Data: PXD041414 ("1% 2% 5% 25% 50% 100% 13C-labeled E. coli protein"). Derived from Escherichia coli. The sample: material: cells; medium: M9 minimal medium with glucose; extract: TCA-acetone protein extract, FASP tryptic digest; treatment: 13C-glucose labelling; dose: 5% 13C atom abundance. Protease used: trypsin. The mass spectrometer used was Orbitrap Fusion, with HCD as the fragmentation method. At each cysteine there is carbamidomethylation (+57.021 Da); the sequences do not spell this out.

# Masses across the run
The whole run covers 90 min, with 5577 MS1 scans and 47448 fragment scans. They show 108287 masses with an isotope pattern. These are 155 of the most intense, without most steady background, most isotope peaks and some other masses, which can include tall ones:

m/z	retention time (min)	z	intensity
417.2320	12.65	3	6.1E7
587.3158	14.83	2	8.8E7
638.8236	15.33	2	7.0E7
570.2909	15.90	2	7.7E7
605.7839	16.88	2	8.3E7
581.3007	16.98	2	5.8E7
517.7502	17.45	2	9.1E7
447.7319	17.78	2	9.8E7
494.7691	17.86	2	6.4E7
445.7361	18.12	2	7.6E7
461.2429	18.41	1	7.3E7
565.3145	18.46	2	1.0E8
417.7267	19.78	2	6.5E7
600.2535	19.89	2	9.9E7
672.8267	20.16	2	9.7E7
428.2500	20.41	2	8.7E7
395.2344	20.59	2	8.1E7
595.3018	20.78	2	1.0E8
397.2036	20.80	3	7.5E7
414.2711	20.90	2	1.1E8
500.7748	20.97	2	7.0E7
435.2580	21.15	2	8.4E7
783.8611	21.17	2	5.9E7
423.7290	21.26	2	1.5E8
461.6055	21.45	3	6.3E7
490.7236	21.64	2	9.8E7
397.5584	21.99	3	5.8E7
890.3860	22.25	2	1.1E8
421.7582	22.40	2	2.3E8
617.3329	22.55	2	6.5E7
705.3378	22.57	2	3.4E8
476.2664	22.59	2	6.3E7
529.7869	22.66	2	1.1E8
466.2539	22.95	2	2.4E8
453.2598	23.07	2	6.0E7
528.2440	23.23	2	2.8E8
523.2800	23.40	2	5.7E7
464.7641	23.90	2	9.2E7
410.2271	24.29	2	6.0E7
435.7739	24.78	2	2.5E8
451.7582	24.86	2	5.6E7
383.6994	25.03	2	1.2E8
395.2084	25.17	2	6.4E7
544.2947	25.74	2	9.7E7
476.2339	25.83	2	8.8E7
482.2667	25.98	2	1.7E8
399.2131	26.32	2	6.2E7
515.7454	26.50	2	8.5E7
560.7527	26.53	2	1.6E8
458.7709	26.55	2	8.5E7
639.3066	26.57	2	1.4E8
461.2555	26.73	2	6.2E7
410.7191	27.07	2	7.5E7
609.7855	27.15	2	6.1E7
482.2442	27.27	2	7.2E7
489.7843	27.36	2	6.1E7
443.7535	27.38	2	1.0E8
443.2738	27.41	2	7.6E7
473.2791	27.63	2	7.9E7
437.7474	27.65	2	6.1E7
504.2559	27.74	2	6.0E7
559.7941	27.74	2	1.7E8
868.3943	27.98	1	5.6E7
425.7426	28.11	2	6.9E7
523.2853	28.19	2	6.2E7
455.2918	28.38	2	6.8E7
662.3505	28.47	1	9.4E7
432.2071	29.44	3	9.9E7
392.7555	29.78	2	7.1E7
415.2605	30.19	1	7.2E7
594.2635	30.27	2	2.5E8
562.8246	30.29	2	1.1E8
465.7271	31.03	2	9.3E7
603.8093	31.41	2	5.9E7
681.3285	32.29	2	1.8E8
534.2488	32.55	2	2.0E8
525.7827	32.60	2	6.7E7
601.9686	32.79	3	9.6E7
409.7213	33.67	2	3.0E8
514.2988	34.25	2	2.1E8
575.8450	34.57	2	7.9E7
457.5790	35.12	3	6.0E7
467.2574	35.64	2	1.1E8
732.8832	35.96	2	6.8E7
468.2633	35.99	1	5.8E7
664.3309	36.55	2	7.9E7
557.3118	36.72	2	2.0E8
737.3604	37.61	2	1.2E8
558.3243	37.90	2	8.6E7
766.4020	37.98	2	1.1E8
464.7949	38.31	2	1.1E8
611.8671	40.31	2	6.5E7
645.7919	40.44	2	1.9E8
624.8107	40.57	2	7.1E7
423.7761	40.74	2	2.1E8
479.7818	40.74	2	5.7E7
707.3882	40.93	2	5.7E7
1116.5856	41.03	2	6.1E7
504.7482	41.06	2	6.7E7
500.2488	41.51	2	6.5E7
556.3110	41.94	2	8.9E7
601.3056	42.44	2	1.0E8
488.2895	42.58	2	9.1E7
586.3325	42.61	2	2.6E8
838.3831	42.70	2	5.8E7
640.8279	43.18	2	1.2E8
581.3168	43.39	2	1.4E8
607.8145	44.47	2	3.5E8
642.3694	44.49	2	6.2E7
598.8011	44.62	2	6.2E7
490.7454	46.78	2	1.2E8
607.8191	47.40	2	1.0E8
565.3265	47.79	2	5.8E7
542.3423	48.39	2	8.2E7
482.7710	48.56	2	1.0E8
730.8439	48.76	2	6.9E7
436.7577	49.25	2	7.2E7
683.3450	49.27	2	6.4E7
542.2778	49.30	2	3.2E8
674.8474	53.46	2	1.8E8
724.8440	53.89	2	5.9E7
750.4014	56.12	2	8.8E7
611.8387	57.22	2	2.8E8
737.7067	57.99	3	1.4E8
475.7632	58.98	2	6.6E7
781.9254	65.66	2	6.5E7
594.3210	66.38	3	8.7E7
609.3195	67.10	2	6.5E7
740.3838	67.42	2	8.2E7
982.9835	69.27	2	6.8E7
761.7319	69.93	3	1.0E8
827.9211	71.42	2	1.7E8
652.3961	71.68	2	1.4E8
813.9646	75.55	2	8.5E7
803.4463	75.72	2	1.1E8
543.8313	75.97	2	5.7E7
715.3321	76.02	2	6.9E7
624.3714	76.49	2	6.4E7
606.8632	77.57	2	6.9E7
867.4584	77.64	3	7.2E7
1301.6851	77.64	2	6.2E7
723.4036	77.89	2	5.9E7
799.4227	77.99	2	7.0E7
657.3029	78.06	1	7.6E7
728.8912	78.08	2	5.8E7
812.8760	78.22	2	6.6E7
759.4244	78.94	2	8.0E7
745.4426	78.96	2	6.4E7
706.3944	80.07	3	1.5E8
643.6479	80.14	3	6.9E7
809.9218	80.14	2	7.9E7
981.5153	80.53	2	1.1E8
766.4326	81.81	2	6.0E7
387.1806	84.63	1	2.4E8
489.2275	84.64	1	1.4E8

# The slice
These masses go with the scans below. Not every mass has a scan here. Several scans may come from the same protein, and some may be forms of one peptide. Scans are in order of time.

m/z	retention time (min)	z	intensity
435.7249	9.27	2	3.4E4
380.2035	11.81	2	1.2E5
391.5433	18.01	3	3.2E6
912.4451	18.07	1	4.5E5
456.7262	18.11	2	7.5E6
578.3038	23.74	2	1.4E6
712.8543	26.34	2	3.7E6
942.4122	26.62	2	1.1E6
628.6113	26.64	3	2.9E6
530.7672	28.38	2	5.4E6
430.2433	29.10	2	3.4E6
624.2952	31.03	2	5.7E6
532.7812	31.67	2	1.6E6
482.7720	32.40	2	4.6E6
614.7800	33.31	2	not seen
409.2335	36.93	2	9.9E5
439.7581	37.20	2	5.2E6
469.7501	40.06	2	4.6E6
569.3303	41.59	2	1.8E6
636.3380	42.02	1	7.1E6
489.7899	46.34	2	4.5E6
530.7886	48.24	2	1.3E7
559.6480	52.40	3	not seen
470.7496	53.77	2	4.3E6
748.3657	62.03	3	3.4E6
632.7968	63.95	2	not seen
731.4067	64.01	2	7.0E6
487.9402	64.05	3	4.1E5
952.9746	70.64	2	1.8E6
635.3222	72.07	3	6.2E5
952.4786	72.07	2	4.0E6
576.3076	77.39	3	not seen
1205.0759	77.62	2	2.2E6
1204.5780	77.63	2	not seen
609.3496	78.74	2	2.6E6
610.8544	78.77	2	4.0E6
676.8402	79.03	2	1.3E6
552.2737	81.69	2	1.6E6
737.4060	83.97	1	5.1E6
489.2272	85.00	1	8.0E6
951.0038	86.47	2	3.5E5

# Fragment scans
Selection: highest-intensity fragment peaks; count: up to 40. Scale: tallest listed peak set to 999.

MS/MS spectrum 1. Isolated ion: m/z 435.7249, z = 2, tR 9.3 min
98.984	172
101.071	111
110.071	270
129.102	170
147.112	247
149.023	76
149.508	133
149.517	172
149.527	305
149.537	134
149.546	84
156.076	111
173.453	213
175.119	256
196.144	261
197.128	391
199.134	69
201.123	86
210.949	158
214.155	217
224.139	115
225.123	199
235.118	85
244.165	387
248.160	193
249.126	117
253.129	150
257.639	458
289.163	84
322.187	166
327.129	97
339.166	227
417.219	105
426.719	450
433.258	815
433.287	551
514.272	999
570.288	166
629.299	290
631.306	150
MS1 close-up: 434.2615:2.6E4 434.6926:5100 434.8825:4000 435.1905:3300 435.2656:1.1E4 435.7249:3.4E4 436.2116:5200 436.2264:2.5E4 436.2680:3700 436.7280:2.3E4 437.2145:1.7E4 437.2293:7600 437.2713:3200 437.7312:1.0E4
Peak labels:
101.071	a1+
175.119	y1+
214.155	a2+
224.139	b2-H2O+
225.123	b2-NH3+
249.126	y4-NH3++
257.639	y4++
289.163	y2+
339.166	b3-H2O+
417.219	y3+
426.719	prec-H2O++
514.272	y4+
629.299	y5+
Call: QLDPQNR (99%)

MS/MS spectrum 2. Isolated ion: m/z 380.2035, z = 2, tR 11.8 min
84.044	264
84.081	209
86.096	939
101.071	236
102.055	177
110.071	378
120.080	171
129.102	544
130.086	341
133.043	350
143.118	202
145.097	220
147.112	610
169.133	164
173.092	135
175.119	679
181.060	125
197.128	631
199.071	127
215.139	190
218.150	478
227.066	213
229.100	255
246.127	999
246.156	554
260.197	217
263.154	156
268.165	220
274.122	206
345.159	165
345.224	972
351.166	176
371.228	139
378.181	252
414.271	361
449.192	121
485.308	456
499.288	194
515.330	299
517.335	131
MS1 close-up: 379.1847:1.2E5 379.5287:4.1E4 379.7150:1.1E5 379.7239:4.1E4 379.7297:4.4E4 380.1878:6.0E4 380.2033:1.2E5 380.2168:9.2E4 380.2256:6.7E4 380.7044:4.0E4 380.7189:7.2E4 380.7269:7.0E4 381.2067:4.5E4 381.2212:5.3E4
Peak labels:
84.044	imm(E-H2O)
86.096	imm(L/I)
102.055	a1+
175.119	y1+
227.066	b2-H2O+
246.156	y2+
345.224	y3+
515.330	y5+
Call: EDGLVAR (95%)

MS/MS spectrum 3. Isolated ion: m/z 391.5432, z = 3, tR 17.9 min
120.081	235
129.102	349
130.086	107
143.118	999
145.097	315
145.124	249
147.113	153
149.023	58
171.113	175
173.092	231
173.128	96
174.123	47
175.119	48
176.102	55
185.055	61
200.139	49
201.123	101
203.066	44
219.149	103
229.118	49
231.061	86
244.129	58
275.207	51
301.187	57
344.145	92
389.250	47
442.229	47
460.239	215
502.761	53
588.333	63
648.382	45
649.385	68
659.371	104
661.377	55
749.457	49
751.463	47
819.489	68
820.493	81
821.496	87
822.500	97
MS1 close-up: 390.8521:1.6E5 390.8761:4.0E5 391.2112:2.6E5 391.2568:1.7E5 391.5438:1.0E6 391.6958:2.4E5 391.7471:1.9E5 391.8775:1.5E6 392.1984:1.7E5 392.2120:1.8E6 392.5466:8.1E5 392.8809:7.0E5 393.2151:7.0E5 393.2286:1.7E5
Peak labels:
129.102	y1-H2O+
130.086	y1-NH3+
143.118	a2+
147.113	y1+
171.113	b2+
173.092	y3-H2O++
200.139	internal-AK
201.123	internal-LD-CO
203.066	internal-DD-CO
229.118	internal-LD
231.061	internal-DD
344.145	internal-LDD
442.229	y4-H2O+
460.239	y4+
588.333	y5+
659.371	y6+
Call: GLDDLAKPSEK (99%)

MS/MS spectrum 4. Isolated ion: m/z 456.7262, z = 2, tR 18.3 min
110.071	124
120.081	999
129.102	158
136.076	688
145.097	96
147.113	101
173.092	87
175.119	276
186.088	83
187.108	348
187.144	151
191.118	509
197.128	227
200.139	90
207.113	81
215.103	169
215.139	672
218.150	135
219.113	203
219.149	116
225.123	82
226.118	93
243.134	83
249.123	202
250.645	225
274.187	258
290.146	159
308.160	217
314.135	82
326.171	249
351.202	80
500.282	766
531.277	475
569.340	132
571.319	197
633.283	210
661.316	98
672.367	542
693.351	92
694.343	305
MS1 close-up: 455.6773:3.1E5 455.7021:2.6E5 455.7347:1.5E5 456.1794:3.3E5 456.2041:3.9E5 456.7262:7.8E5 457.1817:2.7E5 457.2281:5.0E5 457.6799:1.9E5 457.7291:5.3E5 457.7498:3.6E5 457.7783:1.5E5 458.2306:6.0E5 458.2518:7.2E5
Peak labels:
120.081	imm(F)
129.102	y1-H2O+
136.076	imm(Y)
147.113	y1+
191.118	a2+
200.139	y2-H2O+
218.150	y2+
219.113	b2+
314.135	internal-PTD
531.277	y5+
694.343	y6+
Call: AFYPTDAK (98%)

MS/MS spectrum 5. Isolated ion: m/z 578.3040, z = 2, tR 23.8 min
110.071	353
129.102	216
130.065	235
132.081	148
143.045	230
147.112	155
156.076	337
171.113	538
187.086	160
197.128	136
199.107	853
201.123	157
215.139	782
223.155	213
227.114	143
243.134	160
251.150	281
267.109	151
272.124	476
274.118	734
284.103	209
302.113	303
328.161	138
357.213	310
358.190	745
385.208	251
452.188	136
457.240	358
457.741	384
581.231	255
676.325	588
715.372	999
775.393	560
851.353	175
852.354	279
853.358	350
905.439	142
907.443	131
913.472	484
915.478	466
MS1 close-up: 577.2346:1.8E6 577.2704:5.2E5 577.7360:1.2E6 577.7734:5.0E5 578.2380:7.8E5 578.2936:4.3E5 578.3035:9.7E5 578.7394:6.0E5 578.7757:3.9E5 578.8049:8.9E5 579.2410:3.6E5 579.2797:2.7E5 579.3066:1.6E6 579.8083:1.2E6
Peak labels:
215.139	a2+
243.134	b2+
358.190	y7++
457.240	y9++
457.741	y9++ iso1
715.372	y7+
913.472	y9+
Call: EIPTPSAGEVR (60%)

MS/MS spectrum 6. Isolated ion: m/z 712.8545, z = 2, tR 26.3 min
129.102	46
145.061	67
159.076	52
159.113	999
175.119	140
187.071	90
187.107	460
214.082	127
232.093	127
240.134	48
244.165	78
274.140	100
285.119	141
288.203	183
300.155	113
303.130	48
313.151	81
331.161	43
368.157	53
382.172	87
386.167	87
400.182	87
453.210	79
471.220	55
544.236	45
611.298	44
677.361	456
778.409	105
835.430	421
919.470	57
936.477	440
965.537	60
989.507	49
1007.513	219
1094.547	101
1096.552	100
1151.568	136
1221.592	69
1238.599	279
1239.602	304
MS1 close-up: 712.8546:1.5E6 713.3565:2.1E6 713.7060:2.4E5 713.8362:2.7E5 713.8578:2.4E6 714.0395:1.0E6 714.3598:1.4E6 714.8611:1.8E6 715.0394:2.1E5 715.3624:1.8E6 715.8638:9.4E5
Peak labels:
145.061	internal-SG
159.076	internal-SA
159.113	a2+
175.119	y1+
187.107	b2+
214.082	internal-SGS-H2O
232.093	internal-SGS
274.140	b3+
288.203	y2+
303.130	internal-SGSA
313.151	b4-H2O+
331.161	b4+
400.182	b5-H2O+
471.220	b6-H2O+
677.361	y5+
778.409	y6+
835.430	y7+
936.477	y8+
989.507	y9-H2O+
1007.513	y9+
1094.547	y10+
1151.568	y11+
1238.599	y12+
1239.602	y12+ iso1
Call: SVSGSATGTPYELR (99%)

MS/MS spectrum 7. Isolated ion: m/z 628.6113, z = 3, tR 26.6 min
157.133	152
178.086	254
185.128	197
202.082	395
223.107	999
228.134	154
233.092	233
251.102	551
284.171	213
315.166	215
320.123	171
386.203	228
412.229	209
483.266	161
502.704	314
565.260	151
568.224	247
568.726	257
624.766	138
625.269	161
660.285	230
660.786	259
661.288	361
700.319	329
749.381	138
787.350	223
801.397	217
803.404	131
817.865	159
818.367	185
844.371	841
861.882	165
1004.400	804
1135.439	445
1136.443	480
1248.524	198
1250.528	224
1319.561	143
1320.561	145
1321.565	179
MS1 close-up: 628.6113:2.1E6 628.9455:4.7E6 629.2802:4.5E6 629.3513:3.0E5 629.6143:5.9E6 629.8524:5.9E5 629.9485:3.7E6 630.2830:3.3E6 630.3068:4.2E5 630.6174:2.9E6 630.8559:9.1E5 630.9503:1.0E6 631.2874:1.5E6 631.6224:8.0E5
Peak labels:
157.133	internal-IA-CO
185.128	internal-IA
202.082	internal-SN
223.107	a2+
228.134	internal-NI
233.092	b2-H2O+
251.102	b2+
284.171	y2+
315.166	internal-SNI
320.123	b3-H2O+
386.203	internal-SNIA
412.229	y4+
483.266	y5+
502.704	y10++
565.260	b5+
568.224	y11++
568.726	y11++ iso1
624.766	y12++
625.269	y12++ iso1
660.285	y13++
660.786	y13++ iso1
661.288	y13++ iso2
700.319	y7+
749.381	b7+
787.350	y8+
844.371	y9+
1004.400	y10+
1135.439	y11+
1136.443	y11+ iso1
1248.524	y12+
1319.561	y13+
1320.561	y13+ iso1
1321.565	y13+ iso2
Call: YSSNIALMCGSGCAGAHK (99%)

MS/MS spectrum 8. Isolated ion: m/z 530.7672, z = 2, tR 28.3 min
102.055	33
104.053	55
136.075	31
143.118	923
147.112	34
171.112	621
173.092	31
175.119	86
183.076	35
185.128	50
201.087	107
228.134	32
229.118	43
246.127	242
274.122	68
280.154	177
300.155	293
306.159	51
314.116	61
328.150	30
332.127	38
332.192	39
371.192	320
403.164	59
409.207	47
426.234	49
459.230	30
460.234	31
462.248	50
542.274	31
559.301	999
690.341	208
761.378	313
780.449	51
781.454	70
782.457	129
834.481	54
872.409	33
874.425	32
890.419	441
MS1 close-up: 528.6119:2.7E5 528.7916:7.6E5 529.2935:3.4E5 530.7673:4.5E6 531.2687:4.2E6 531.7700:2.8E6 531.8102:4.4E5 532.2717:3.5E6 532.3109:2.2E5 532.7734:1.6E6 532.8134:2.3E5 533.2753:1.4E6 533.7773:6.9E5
Peak labels:
102.055	imm(E)
104.053	imm(M)
143.118	a2+
171.112	b2+
173.092	internal-EA-CO
175.119	y1+
183.076	internal-EA-H2O
201.087	internal-EA
229.118	internal-VE
280.154	y5++
300.155	b3+
306.159	y2+
314.116	internal-EAM-H2O
332.127	internal-EAM
371.192	b4+
462.248	y4+
542.274	y5-NH3+
559.301	y5+
690.341	y6+
761.378	y7+
872.409	y8-H2O+
890.419	y8+
Call: AVEAMPGVMR (99%)

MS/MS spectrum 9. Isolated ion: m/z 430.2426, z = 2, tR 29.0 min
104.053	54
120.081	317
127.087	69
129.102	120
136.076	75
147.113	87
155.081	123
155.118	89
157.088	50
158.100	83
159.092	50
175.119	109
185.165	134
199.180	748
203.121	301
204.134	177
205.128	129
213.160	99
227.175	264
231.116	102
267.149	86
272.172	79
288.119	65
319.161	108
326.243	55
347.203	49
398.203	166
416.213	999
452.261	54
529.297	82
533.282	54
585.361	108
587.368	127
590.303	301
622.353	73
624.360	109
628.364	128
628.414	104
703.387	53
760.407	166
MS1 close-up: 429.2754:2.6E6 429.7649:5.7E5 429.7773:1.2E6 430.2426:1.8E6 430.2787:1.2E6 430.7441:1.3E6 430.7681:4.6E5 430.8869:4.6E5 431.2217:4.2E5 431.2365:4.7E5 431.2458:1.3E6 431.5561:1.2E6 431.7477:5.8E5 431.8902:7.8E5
Peak labels:
129.102	a2+
159.092	imm(W)
175.119	y1+
347.203	y3+
533.282	y4+
590.303	y5+
703.387	y6+
760.407	y7+
Call: VGIGWTAR (99%)

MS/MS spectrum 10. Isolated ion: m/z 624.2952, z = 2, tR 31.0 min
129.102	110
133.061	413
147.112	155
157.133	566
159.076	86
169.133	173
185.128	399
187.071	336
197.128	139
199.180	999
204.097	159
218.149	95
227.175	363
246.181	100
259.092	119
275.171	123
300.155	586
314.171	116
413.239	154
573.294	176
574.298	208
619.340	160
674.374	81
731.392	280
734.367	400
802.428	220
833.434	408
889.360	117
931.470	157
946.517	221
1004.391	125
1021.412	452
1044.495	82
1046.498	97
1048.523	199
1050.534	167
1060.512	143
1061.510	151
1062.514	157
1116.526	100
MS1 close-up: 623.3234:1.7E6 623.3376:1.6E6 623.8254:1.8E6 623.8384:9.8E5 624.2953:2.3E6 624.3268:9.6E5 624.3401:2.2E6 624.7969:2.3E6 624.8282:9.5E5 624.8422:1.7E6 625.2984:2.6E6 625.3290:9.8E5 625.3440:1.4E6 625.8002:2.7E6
Peak labels:
133.061	y1+
187.071	y2-NH3+
199.180	a2+
204.097	y2+
227.175	b2+
1004.391	y10-NH3+
1021.412	y10+
1044.495	b10+
Call: LLGSFNHGSMAN (65%)

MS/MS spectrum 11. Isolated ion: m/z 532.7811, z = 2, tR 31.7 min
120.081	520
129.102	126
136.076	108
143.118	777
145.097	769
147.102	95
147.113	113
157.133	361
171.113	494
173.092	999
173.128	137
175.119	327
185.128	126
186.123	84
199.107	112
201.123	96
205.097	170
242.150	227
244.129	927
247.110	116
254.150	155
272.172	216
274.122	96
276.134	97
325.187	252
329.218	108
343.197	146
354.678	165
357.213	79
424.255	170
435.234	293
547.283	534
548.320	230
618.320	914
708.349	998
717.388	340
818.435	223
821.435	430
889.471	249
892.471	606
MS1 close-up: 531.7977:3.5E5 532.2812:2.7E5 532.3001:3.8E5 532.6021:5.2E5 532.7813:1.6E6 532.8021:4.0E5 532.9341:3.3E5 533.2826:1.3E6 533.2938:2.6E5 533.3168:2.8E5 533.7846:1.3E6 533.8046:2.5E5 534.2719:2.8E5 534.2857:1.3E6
Peak labels:
136.076	imm(Y)
145.097	a2+
157.133	internal-AI-CO
173.092	b2+
175.119	y1+
185.128	internal-AI
244.129	b3+
272.172	y2+
274.122	internal-IC
329.218	a4+
354.678	y5++
357.213	b4+
435.234	y3+
548.320	y4+
708.349	y5+
821.435	y6+
892.471	y7+
Call: TAAICIYPR (99%)

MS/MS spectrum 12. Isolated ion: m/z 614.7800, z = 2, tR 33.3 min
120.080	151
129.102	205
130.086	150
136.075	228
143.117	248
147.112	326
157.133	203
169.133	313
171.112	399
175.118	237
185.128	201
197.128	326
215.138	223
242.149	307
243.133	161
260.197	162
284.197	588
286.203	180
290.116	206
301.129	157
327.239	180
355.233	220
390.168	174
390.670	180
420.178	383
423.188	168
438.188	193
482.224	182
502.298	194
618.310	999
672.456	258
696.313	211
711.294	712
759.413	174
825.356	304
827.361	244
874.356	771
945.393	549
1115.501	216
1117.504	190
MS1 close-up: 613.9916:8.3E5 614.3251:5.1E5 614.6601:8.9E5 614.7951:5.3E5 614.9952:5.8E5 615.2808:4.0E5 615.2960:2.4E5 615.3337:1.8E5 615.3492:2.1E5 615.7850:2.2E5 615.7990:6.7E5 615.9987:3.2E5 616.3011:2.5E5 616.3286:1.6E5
Peak labels:
175.118	y1+
290.116	b3+
696.313	y5+
825.356	y6+
Call: MGTIEWM[Oxidation]STR via the M+1 peak (70%)

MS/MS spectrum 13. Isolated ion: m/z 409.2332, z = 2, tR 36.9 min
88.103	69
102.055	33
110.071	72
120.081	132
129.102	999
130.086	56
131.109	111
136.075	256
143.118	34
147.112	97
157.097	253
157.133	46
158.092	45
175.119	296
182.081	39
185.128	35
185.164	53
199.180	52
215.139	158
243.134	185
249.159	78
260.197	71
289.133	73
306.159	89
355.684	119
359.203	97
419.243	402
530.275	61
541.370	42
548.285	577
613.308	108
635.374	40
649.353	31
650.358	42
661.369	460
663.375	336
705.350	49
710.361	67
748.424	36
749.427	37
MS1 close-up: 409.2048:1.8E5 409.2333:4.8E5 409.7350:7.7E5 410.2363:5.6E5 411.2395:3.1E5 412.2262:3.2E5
Peak labels:
102.055	imm(E)
129.102	a2+
157.097	b2+
158.092	y1-NH3+
175.119	y1+
215.139	internal-IE-CO
243.134	internal-IE
289.133	y2-NH3+
306.159	y2+
419.243	y3+
530.275	y4-H2O+
548.285	y4+
661.369	y5+
Call: GVIELMR (99%)

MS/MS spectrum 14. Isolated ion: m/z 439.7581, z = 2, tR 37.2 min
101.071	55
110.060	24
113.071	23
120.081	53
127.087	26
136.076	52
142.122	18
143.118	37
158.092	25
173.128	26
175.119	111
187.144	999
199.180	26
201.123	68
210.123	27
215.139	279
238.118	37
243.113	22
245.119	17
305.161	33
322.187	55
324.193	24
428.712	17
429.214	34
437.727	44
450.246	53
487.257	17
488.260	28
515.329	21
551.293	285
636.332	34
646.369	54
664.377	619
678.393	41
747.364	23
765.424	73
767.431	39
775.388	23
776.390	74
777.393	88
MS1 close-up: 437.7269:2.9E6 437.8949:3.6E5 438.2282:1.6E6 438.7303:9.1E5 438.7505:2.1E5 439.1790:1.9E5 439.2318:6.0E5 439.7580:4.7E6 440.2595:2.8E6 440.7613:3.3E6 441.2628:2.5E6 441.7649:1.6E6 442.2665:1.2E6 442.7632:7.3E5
Peak labels:
101.071	imm(Q)
120.081	imm(F)
158.092	y1-NH3+
175.119	y1+
187.144	a2+
215.139	b2+
305.161	y2-NH3+
322.187	y2+
450.246	y3+
551.293	y4+
646.369	y5-H2O+
664.377	y5+
Call: TLLTQFR (99%)

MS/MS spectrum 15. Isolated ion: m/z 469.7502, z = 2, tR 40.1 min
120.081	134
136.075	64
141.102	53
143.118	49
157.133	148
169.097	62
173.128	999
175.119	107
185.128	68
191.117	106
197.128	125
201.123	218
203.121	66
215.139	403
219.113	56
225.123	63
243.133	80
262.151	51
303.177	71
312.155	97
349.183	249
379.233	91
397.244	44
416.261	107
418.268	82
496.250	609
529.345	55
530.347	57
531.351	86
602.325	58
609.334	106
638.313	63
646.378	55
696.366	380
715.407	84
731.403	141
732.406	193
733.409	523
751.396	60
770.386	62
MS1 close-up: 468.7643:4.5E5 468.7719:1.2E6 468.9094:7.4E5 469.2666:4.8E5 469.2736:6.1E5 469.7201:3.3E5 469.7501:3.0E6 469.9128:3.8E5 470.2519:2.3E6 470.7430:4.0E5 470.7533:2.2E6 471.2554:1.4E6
Peak labels:
120.081	imm(F)
175.119	y1+
215.139	a2+
225.123	b2-H2O+
243.133	b2+
262.151	y2+
312.155	b3-H2O+
349.183	y3+
496.250	y4+
609.334	y5+
696.366	y6+
Call: ELSIFSSR (99%)

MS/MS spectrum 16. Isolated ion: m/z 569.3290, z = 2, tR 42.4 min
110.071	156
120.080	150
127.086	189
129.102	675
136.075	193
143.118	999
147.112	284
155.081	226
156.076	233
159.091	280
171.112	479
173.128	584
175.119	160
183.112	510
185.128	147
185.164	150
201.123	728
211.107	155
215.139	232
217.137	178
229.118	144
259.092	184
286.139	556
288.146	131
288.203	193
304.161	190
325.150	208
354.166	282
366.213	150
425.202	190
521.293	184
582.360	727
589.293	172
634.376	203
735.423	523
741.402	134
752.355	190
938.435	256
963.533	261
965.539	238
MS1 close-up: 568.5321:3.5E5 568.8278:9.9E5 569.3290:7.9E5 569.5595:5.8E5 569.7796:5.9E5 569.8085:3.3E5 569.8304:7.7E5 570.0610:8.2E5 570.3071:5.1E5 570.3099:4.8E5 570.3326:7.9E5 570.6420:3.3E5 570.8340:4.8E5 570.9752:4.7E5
Peak labels:
129.102	y1-H2O+
147.112	y1+
259.092	b2+
354.166	b3-H2O+
425.202	b4-H2O+
582.360	y5+
Call: EELAIPPQIK (90%)

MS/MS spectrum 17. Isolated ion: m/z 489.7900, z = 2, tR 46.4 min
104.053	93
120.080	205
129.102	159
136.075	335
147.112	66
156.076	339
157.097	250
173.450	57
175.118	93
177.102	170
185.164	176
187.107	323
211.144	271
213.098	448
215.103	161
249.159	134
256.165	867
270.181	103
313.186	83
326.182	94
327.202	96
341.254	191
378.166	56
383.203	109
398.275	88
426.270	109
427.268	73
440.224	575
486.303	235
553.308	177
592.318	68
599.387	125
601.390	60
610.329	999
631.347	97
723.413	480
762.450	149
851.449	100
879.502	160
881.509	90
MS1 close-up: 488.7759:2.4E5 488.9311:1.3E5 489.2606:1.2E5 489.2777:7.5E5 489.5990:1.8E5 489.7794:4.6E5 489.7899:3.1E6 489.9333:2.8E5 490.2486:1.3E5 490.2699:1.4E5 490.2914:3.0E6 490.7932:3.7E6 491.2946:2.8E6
Peak labels:
129.102	a2+
156.076	y1+
157.097	b2+
213.098	y2+
256.165	b3+
270.181	internal-GVI
326.182	y3+
327.202	internal-GVIG
383.203	y4+
398.275	a5+
426.270	b5+
440.224	y5+
553.308	y6+
610.329	y7+
723.413	y8+
879.502	y10+
Call: VGVIGIGGLGH (99%)

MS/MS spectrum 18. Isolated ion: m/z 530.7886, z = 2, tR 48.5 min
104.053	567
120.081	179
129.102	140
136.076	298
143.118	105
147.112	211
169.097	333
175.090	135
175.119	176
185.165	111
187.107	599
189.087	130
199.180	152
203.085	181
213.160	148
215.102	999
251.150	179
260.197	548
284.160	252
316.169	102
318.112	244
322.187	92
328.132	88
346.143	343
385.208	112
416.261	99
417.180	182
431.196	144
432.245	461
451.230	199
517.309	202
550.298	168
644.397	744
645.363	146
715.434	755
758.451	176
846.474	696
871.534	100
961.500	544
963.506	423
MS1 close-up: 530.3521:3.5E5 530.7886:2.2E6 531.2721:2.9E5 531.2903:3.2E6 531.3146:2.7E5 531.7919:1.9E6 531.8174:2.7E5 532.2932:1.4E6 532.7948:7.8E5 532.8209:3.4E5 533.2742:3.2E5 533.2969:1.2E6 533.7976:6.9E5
Peak labels:
104.053	imm(M)
129.102	y1-H2O+
147.112	y1+
175.090	internal-MA-CO
185.165	internal-LV-CO
187.107	a2+
203.085	internal-MA
213.160	internal-LV
215.102	b2+
260.197	y2+
316.169	internal-MAL
318.112	internal-DMA
328.132	b3-H2O+
346.143	b3+
385.208	internal-LVGD
417.180	b4+
431.196	internal-DMAL
432.245	y4+
644.397	y6+
715.434	y7+
846.474	y8+
961.500	y9+
Call: VDMALVGDIK (99%)
Probable second peptide in the scan: STLLQQLTR (2+), giving y1+ 175.119, b2+ 189.087, y4+ 517.309, y5+ 645.363, y6+ 758.451, y7+ 871.534

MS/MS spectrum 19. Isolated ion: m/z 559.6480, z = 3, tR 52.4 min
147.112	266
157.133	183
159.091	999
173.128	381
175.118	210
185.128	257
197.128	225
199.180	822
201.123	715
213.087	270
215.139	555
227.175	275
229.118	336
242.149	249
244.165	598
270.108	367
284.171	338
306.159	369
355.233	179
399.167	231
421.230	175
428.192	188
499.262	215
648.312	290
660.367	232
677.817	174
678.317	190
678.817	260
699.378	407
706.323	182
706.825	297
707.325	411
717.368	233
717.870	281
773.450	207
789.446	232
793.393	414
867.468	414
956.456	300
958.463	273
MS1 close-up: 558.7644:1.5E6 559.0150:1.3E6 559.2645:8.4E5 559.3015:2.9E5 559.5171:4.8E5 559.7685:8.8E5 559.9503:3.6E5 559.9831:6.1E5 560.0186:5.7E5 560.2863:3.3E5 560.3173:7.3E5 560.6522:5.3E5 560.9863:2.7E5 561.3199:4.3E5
Peak labels:
147.112	y1+
199.180	a2+
227.175	b2+
242.149	internal-IGA
355.233	b3+
499.262	y5+
699.378	y7+
717.368	y14-NH3++
717.870	y14-NH3++ iso1
867.468	y9+
Call: IIQIDINPASIGAHSK (90%)

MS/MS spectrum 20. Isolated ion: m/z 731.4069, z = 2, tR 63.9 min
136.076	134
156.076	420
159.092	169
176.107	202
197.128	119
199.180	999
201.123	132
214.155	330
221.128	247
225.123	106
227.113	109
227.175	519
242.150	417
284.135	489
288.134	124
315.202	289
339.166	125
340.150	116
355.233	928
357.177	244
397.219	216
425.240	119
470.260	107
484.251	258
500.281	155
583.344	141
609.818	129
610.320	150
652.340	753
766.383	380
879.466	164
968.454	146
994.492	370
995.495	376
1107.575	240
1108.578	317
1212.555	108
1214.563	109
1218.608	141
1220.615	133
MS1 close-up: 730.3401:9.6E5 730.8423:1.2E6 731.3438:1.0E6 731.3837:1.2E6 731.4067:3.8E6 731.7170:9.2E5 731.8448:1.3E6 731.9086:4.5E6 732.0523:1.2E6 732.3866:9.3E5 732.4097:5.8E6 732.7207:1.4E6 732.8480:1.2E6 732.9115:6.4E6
Compared with scan 19, the neutral mass is about 215.12 Da lighter. The peaks in common include scan 19's b2+ and b3+. Moved by the same mass: scan 19's y5+ to 284.135 (y3+ here), y7+ to 484.251 (y5+ here), y9+ to 652.340 (y7+ here).
Peak labels:
156.076	y1+
199.180	a2+
201.123	internal-SI
214.155	internal-IQ-CO
227.113	y2+
227.175	b2+
242.150	internal-IQ
284.135	y3+
355.233	b3+
357.177	internal-QID
397.219	y4+
470.260	internal-IQID
484.251	y5+
583.344	b5+
652.340	y7+
766.383	y8+
879.466	y9+
994.492	y10+
995.495	y10+ iso1
1107.575	y11+
1108.578	y11+ iso1
1218.608	y12-NH3+
Call: IIQIDINPASIGAH (99%)

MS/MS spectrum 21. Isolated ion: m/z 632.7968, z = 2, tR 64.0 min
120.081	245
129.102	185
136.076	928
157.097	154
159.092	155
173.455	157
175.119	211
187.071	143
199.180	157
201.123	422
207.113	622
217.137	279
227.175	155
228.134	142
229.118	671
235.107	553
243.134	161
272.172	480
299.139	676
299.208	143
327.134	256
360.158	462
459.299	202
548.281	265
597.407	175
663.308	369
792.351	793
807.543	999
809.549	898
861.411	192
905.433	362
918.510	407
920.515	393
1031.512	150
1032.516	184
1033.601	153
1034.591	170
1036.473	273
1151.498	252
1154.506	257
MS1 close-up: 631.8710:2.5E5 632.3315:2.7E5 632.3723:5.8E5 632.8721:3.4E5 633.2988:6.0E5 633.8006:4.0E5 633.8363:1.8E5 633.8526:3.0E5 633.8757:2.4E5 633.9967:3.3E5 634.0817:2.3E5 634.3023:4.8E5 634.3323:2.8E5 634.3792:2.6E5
Peak labels:
120.081	imm(F)
175.119	y1+
201.123	a2+
229.118	b2+
272.172	y2+
360.158	b3+
548.281	y4+
663.308	y5+
792.351	y6+
905.433	y7+
1036.473	y8+
1151.498	y9+
Call: IDMLEDFEPR (99%)

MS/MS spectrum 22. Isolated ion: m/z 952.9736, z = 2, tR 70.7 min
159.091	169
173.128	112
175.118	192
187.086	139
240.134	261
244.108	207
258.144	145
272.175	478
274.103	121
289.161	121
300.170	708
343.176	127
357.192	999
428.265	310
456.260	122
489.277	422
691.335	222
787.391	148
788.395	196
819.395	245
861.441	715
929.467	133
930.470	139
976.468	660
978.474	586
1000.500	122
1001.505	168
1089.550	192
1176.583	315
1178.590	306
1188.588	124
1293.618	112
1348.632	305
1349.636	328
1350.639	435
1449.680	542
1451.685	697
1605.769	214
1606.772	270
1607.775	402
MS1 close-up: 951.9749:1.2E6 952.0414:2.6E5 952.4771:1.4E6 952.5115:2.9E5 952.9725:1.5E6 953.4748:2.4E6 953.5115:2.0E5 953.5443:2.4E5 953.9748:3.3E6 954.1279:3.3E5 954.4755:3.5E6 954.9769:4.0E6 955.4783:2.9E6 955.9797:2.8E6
Peak labels:
159.091	imm(W)
175.118	y1+
240.134	internal-GVT-H2O
244.108	internal-WG
258.144	internal-GVT
272.175	a2+
274.103	internal-TGD
289.161	y2+
300.170	b2+
343.176	internal-WGV
357.192	b3+
428.265	a4+
456.260	b4+
489.277	y4+
691.335	y6+
787.391	y7-NH3+
861.441	y8+
929.467	b9+
930.470	b9+ iso1
976.468	y9+
1089.550	y10+
1176.583	y11+
1348.632	y13+
1349.636	y13+ iso1
1350.639	y13+ iso2
1449.680	y14+
1605.769	y16+
1606.772	y16+ iso1
1607.775	y16+ iso2
Call: IWGVTGDSLN[Deamidated]GLSDSLNR (99%)

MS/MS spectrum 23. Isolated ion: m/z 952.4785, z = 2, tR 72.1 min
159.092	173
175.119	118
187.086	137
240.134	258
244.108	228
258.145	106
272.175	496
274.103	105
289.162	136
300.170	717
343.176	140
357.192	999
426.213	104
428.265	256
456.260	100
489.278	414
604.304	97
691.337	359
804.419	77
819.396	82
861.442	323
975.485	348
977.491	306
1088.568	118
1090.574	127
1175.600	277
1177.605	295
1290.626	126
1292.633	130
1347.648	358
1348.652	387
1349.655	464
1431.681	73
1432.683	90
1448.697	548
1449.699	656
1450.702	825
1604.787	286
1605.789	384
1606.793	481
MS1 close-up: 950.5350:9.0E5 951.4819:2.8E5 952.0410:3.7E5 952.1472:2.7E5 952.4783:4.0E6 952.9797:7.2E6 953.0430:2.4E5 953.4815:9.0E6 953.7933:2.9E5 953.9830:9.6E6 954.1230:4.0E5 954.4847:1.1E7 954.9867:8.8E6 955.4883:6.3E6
Relative to scan 22, the neutral mass is about 0.99 Da lighter. The peaks in common include that scan's b2+, b3+, b4+, y1+, y2+, y4+, y6+ and y8+. Moved by the same mass: that scan's y9+ to 975.485, y10+ to 1088.568, y11+ to 1175.600, y13+ to 1347.648, y14+ to 1448.697.
Peak labels:
159.092	imm(W)
175.119	y1+
240.134	internal-GVT-H2O
244.108	internal-WG
258.145	internal-GVT
272.175	a2+
274.103	internal-TGD
289.162	y2+
300.170	b2+
343.176	internal-WGV
357.192	b3+
428.265	a4+
456.260	b4+
489.278	y4+
604.304	y5+
691.337	y6+
804.419	y7+
861.442	y8+
975.485	y9+
1088.568	y10+
1175.600	y11+
1290.626	y12+
1347.648	y13+
1348.652	y13+ iso1
1349.655	y13+ iso2
1431.681	y14-NH3+
1432.683	y14-NH3+ iso1
1448.697	y14+
1449.699	y14+ iso1
1450.702	y14+ iso2
1604.787	y16+
1605.789	y16+ iso1
1606.793	y16+ iso2
Call: IWGVTGDSLNGLSDSLNR (99%)

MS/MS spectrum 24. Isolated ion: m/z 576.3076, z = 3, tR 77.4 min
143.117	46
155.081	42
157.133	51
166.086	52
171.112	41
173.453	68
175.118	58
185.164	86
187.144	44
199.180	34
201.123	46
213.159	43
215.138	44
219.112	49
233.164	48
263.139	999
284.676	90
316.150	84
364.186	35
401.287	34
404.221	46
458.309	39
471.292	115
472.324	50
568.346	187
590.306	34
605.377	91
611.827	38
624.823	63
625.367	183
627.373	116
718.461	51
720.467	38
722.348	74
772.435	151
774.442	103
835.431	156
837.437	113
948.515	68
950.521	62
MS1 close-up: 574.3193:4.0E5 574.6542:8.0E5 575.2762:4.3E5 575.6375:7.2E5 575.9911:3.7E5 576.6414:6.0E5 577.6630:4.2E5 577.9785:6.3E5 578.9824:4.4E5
Peak labels: nothing assigned
Call: unassigned

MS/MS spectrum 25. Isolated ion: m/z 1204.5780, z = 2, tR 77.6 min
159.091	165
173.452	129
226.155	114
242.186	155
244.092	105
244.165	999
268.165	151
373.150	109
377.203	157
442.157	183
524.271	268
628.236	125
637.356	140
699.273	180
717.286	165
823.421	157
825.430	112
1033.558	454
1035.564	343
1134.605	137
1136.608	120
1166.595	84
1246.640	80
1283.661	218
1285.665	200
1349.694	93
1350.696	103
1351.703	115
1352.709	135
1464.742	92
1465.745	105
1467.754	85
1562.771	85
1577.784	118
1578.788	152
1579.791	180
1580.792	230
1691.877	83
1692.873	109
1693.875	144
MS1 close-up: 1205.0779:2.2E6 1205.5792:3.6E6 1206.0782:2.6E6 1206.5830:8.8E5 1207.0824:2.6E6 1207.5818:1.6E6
Peak labels:
159.091	imm(W)
244.092	internal-GAD
268.165	internal-PLG
373.150	internal-ADW
377.203	y3+
442.157	b5-H2O+
524.271	y4+
628.236	b6-H2O+
637.356	y5+
699.273	b7-H2O+
717.286	b7+
823.421	y7+
1033.558	y9+
1134.605	y10+
1349.694	y12+
1350.696	y12+ iso1
1351.703	y12+ iso2
1352.709	y12+ iso3
1577.784	y14+
1578.788	y14+ iso1
1579.791	y14+ iso2
1580.792	y14+ iso3
Call: ESGADWAINNSQTPLGEIFTEK via the M+1 peak (85%)

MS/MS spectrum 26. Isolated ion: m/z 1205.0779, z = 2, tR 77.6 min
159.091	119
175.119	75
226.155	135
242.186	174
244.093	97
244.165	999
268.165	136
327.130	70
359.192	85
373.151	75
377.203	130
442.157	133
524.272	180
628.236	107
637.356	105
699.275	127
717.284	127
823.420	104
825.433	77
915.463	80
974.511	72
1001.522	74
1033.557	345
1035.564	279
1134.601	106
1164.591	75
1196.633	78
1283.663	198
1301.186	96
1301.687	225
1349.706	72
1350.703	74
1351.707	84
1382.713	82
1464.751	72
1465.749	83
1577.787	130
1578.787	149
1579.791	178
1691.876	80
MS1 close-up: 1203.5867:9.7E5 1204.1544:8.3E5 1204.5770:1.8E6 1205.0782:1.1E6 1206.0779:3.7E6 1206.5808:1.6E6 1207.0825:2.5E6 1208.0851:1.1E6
Peak labels:
159.091	imm(W)
244.093	internal-GAD
268.165	internal-PLG
327.130	b4-H2O+
359.192	y3-H2O+
373.151	internal-ADW
377.203	y3+
442.157	b5-H2O+
524.272	y4+
628.236	b6-H2O+
637.356	y5+
699.275	b7-H2O+
717.284	b7+
823.420	y7+
1033.557	y9+
1134.601	y10+
1349.706	y12+
1350.703	y12+ iso1
1351.707	y12+ iso2
1577.787	y14+
1578.787	y14+ iso1
1579.791	y14+ iso2
Call: ESGADWAINNSQTPLGEIFTEK via the M+2 peak (90%)

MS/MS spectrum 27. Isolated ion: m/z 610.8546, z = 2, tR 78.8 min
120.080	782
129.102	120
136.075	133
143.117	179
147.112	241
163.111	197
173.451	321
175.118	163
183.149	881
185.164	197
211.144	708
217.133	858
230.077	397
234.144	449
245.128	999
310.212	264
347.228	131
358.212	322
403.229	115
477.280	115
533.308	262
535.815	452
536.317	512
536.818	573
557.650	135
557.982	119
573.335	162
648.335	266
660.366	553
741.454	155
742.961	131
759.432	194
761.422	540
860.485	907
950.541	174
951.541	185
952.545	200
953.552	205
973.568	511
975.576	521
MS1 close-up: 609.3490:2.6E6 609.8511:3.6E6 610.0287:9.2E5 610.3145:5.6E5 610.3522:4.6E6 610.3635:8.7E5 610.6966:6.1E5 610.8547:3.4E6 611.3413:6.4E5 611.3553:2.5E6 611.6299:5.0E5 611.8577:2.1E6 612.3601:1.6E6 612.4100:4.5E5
Peak labels:
120.080	imm(F)
129.102	y1-H2O+
147.112	y1+
183.149	internal-PI-CO
211.144	internal-PI
217.133	a2+
234.144	y2+
245.128	b2+
310.212	internal-PIV
347.228	y3+
358.212	b3+
533.308	y4+
535.815	y9++
536.317	y9++ iso1
536.818	y9++ iso2
648.335	y5+
761.422	y6+
860.485	y7+
973.568	y8+
Call: FPIVIDWLSK via the M+3 peak (99%)

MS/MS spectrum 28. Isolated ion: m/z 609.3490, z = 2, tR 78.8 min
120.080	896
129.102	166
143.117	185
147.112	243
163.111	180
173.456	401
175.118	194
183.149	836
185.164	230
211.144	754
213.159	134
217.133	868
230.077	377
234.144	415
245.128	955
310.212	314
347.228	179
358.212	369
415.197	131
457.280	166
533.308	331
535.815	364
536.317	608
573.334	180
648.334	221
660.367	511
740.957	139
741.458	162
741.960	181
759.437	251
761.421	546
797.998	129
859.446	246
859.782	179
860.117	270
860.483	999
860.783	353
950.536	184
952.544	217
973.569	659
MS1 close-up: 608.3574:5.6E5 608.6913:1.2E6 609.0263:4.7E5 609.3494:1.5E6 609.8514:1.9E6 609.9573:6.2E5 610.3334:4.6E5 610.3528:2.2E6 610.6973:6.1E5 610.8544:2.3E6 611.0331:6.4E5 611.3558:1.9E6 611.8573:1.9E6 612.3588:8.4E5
Peak labels:
120.080	imm(F)
129.102	y1-H2O+
147.112	y1+
183.149	internal-PI-CO
185.164	internal-IV-CO
211.144	internal-PI
213.159	internal-IV
217.133	a2+
234.144	y2+
245.128	b2+
310.212	internal-PIV
347.228	y3+
358.212	b3+
415.197	internal-IDW
457.280	b4+
533.308	y4+
535.815	y9++
648.334	y5+
761.421	y6+
860.483	y7+
973.569	y8+
Call: FPIVIDWLSK (99%)

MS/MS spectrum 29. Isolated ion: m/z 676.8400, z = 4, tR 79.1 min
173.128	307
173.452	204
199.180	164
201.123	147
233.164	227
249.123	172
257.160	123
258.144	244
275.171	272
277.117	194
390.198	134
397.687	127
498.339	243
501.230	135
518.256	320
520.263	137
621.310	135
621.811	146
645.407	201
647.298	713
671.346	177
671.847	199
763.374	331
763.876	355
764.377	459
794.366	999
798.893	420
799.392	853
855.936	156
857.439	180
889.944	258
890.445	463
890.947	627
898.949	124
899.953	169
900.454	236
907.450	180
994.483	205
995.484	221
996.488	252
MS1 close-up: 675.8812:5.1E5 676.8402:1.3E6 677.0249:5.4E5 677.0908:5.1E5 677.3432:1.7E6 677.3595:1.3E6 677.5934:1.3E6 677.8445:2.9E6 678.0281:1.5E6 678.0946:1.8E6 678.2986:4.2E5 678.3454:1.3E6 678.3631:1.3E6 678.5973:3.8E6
Peak labels:
173.128	internal-IS-CO
199.180	a2+
201.123	internal-IS
249.123	internal-TF
257.160	y2-H2O+
258.144	y2-NH3+
275.171	y2+
277.117	internal-FE
390.198	y3+
397.687	y6++
501.230	y4-NH3+
518.256	y4+
647.298	y5+
763.374	b13++
763.876	b13++ iso1
764.377	b13++ iso2
794.366	y6+
798.893	b14++
799.392	b14++ iso1
889.944	b16-H2O++
890.445	b16-NH3++
890.947	b16-NH3++ iso1
898.949	b16++
907.450	y7+
994.483	y8+
995.484	y8+ iso1
996.488	y8+ iso2
Call: LITHTFDFQHVADAISLFEQDQK via the M+1 peak (90%)

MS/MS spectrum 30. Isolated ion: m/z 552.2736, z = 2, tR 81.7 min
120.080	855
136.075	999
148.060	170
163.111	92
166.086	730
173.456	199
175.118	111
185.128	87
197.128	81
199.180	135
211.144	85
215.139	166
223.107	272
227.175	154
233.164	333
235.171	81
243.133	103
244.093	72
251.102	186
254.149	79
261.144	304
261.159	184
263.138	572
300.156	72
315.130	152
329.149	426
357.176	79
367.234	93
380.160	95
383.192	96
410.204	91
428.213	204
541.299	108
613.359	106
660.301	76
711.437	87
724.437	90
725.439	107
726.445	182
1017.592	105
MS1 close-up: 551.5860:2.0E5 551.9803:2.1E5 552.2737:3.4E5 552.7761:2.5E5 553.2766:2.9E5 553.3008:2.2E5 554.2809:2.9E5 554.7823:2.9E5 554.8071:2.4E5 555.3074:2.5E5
Peak labels:
120.080	imm(F)
136.075	imm(Y)
166.086	y1+
199.180	internal-LI-CO
223.107	internal-SY-CO
227.175	internal-LI
233.164	internal-IF-CO
244.093	internal-GAD
251.102	internal-SY
261.159	internal-IF
300.156	internal-ADL
315.130	b4+
329.149	y2+
357.176	internal-GADL
410.204	b5-H2O+
428.213	b5+
541.299	b6+
Call: AGADLIFSYF (99%)

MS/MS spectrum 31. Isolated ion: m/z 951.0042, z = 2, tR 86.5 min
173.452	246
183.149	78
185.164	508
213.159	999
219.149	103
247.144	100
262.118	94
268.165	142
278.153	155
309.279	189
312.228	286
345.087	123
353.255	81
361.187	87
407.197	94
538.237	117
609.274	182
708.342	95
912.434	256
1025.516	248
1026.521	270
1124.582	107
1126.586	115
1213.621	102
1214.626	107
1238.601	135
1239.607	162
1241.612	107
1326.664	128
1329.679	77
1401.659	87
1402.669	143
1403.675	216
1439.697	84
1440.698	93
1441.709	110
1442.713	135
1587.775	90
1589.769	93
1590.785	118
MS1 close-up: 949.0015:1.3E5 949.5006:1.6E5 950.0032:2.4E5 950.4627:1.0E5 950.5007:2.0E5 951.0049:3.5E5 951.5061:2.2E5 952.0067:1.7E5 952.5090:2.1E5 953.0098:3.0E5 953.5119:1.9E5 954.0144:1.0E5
Peak labels:
185.164	a2+
213.159	b2+
219.149	internal-VF-CO
247.144	internal-VF
262.118	internal-FN
278.153	y2+
312.228	b3+
361.187	internal-VFN
407.197	y3+
538.237	y4+
609.274	y5+
708.342	y6+
912.434	y8+
1025.516	y9+
1026.521	y9+ iso1
1124.582	y10+
1439.697	y13+
1440.698	y13+ iso1
1441.709	y13+ iso2
1442.713	y13+ iso3
Call: IVVFNNSVLGFVAMEMK via the M+3 peak (98%)

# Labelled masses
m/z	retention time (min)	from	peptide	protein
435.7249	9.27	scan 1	QLDPQNR	speA
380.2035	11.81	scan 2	EDGLVAR	hemB
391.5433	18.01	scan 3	GLDDLAKPSEK	poxB
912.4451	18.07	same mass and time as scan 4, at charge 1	AFYPTDAK	poxB
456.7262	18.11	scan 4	AFYPTDAK	poxB
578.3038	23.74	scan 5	EIPTPSAGEVR (uncertain)	rspB, if the peptide is right
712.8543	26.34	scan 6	SVSGSATGTPYELR	ahr
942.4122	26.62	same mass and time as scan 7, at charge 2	YSSNIALMCGSGCAGAHK	poxB
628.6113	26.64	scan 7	YSSNIALMCGSGCAGAHK	poxB
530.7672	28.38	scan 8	AVEAMPGVMR	hemB
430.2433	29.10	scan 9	VGIGWTAR	ahr
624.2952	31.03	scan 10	LLGSFNHGSMAN (uncertain)	poxB, if the peptide is right
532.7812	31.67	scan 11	TAAICIYPR	deoC
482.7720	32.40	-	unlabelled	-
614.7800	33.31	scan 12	MGTIEWM[Oxidation]STR via the M+1 peak (uncertain)	poxB, if the peptide is right
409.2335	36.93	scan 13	GVIELMR	dnaN
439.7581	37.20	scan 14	TLLTQFR	speA
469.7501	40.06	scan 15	ELSIFSSR	rspB
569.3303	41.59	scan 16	EELAIPPQIK	poxB
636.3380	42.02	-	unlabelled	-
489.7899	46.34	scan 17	VGVIGIGGLGH	ahr
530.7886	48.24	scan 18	VDMALVGDIK	poxB
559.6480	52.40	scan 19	IIQIDINPASIGAHSK	poxB
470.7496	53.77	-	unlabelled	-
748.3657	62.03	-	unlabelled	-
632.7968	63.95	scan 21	IDMLEDFEPR	hflX
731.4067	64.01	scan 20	IIQIDINPASIGAH	poxB
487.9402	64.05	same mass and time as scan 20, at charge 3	IIQIDINPASIGAH	poxB
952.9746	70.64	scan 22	IWGVTGDSLN[Deamidated]GLSDSLNR	poxB
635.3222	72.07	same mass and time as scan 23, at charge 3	IWGVTGDSLNGLSDSLNR	poxB
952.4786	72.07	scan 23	IWGVTGDSLNGLSDSLNR	poxB
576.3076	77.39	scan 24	unlabelled	-
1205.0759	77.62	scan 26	ESGADWAINNSQTPLGEIFTEK via the M+2 peak	rspB
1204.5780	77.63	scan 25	ESGADWAINNSQTPLGEIFTEK via the M+1 peak	rspB
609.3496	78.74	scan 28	FPIVIDWLSK	rspB
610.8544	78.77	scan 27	FPIVIDWLSK via the M+3 peak	rspB
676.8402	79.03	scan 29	LITHTFDFQHVADAISLFEQDQK via the M+1 peak	rspB
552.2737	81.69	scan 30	AGADLIFSYF	hemB
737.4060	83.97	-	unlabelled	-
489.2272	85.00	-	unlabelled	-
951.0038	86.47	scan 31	IVVFNNSVLGFVAMEMK via the M+3 peak	poxB

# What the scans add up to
- Scans 1 and 14: 2 peptides of Biosynthetic arginine decarboxylase (speA, Q8XCX9). These scans cover residues 462-468 and 619-625 of its 658 residues.
- Scans 2, 8 and 30: 3 peptides of Delta-aminolevulinic acid dehydratase (hemB, P0ACB2). These scans cover residues 46-55, 95-101 and 304-313 of its 324 residues.
- Scans 3, 4, 7, 16, 18, 19, 20, 22, 23 and 31: 9 peptides of Pyruvate dehydrogenase [ubiquinone] (poxB, P07003). These scans cover residues 21-38, 200-217, 280-313, 345-355, 455-471 and 530-539 of its 572 residues. Scans 10 and 12 may belong here too.
- Scans 6, 9 and 17: 3 peptides of Aldehyde reductase Ahr (ahr, P27250). These scans cover residues 87-94, 172-182 and 281-294 of its 339 residues.
- Scans 15, 25, 26, 27, 28 and 29: 4 peptides of Starvation-sensing protein RspB (rspB, P38105). These scans cover residues 204-225, 276-283, 289-298 and 306-328 of its 339 residues. Scan 5 may belong here too.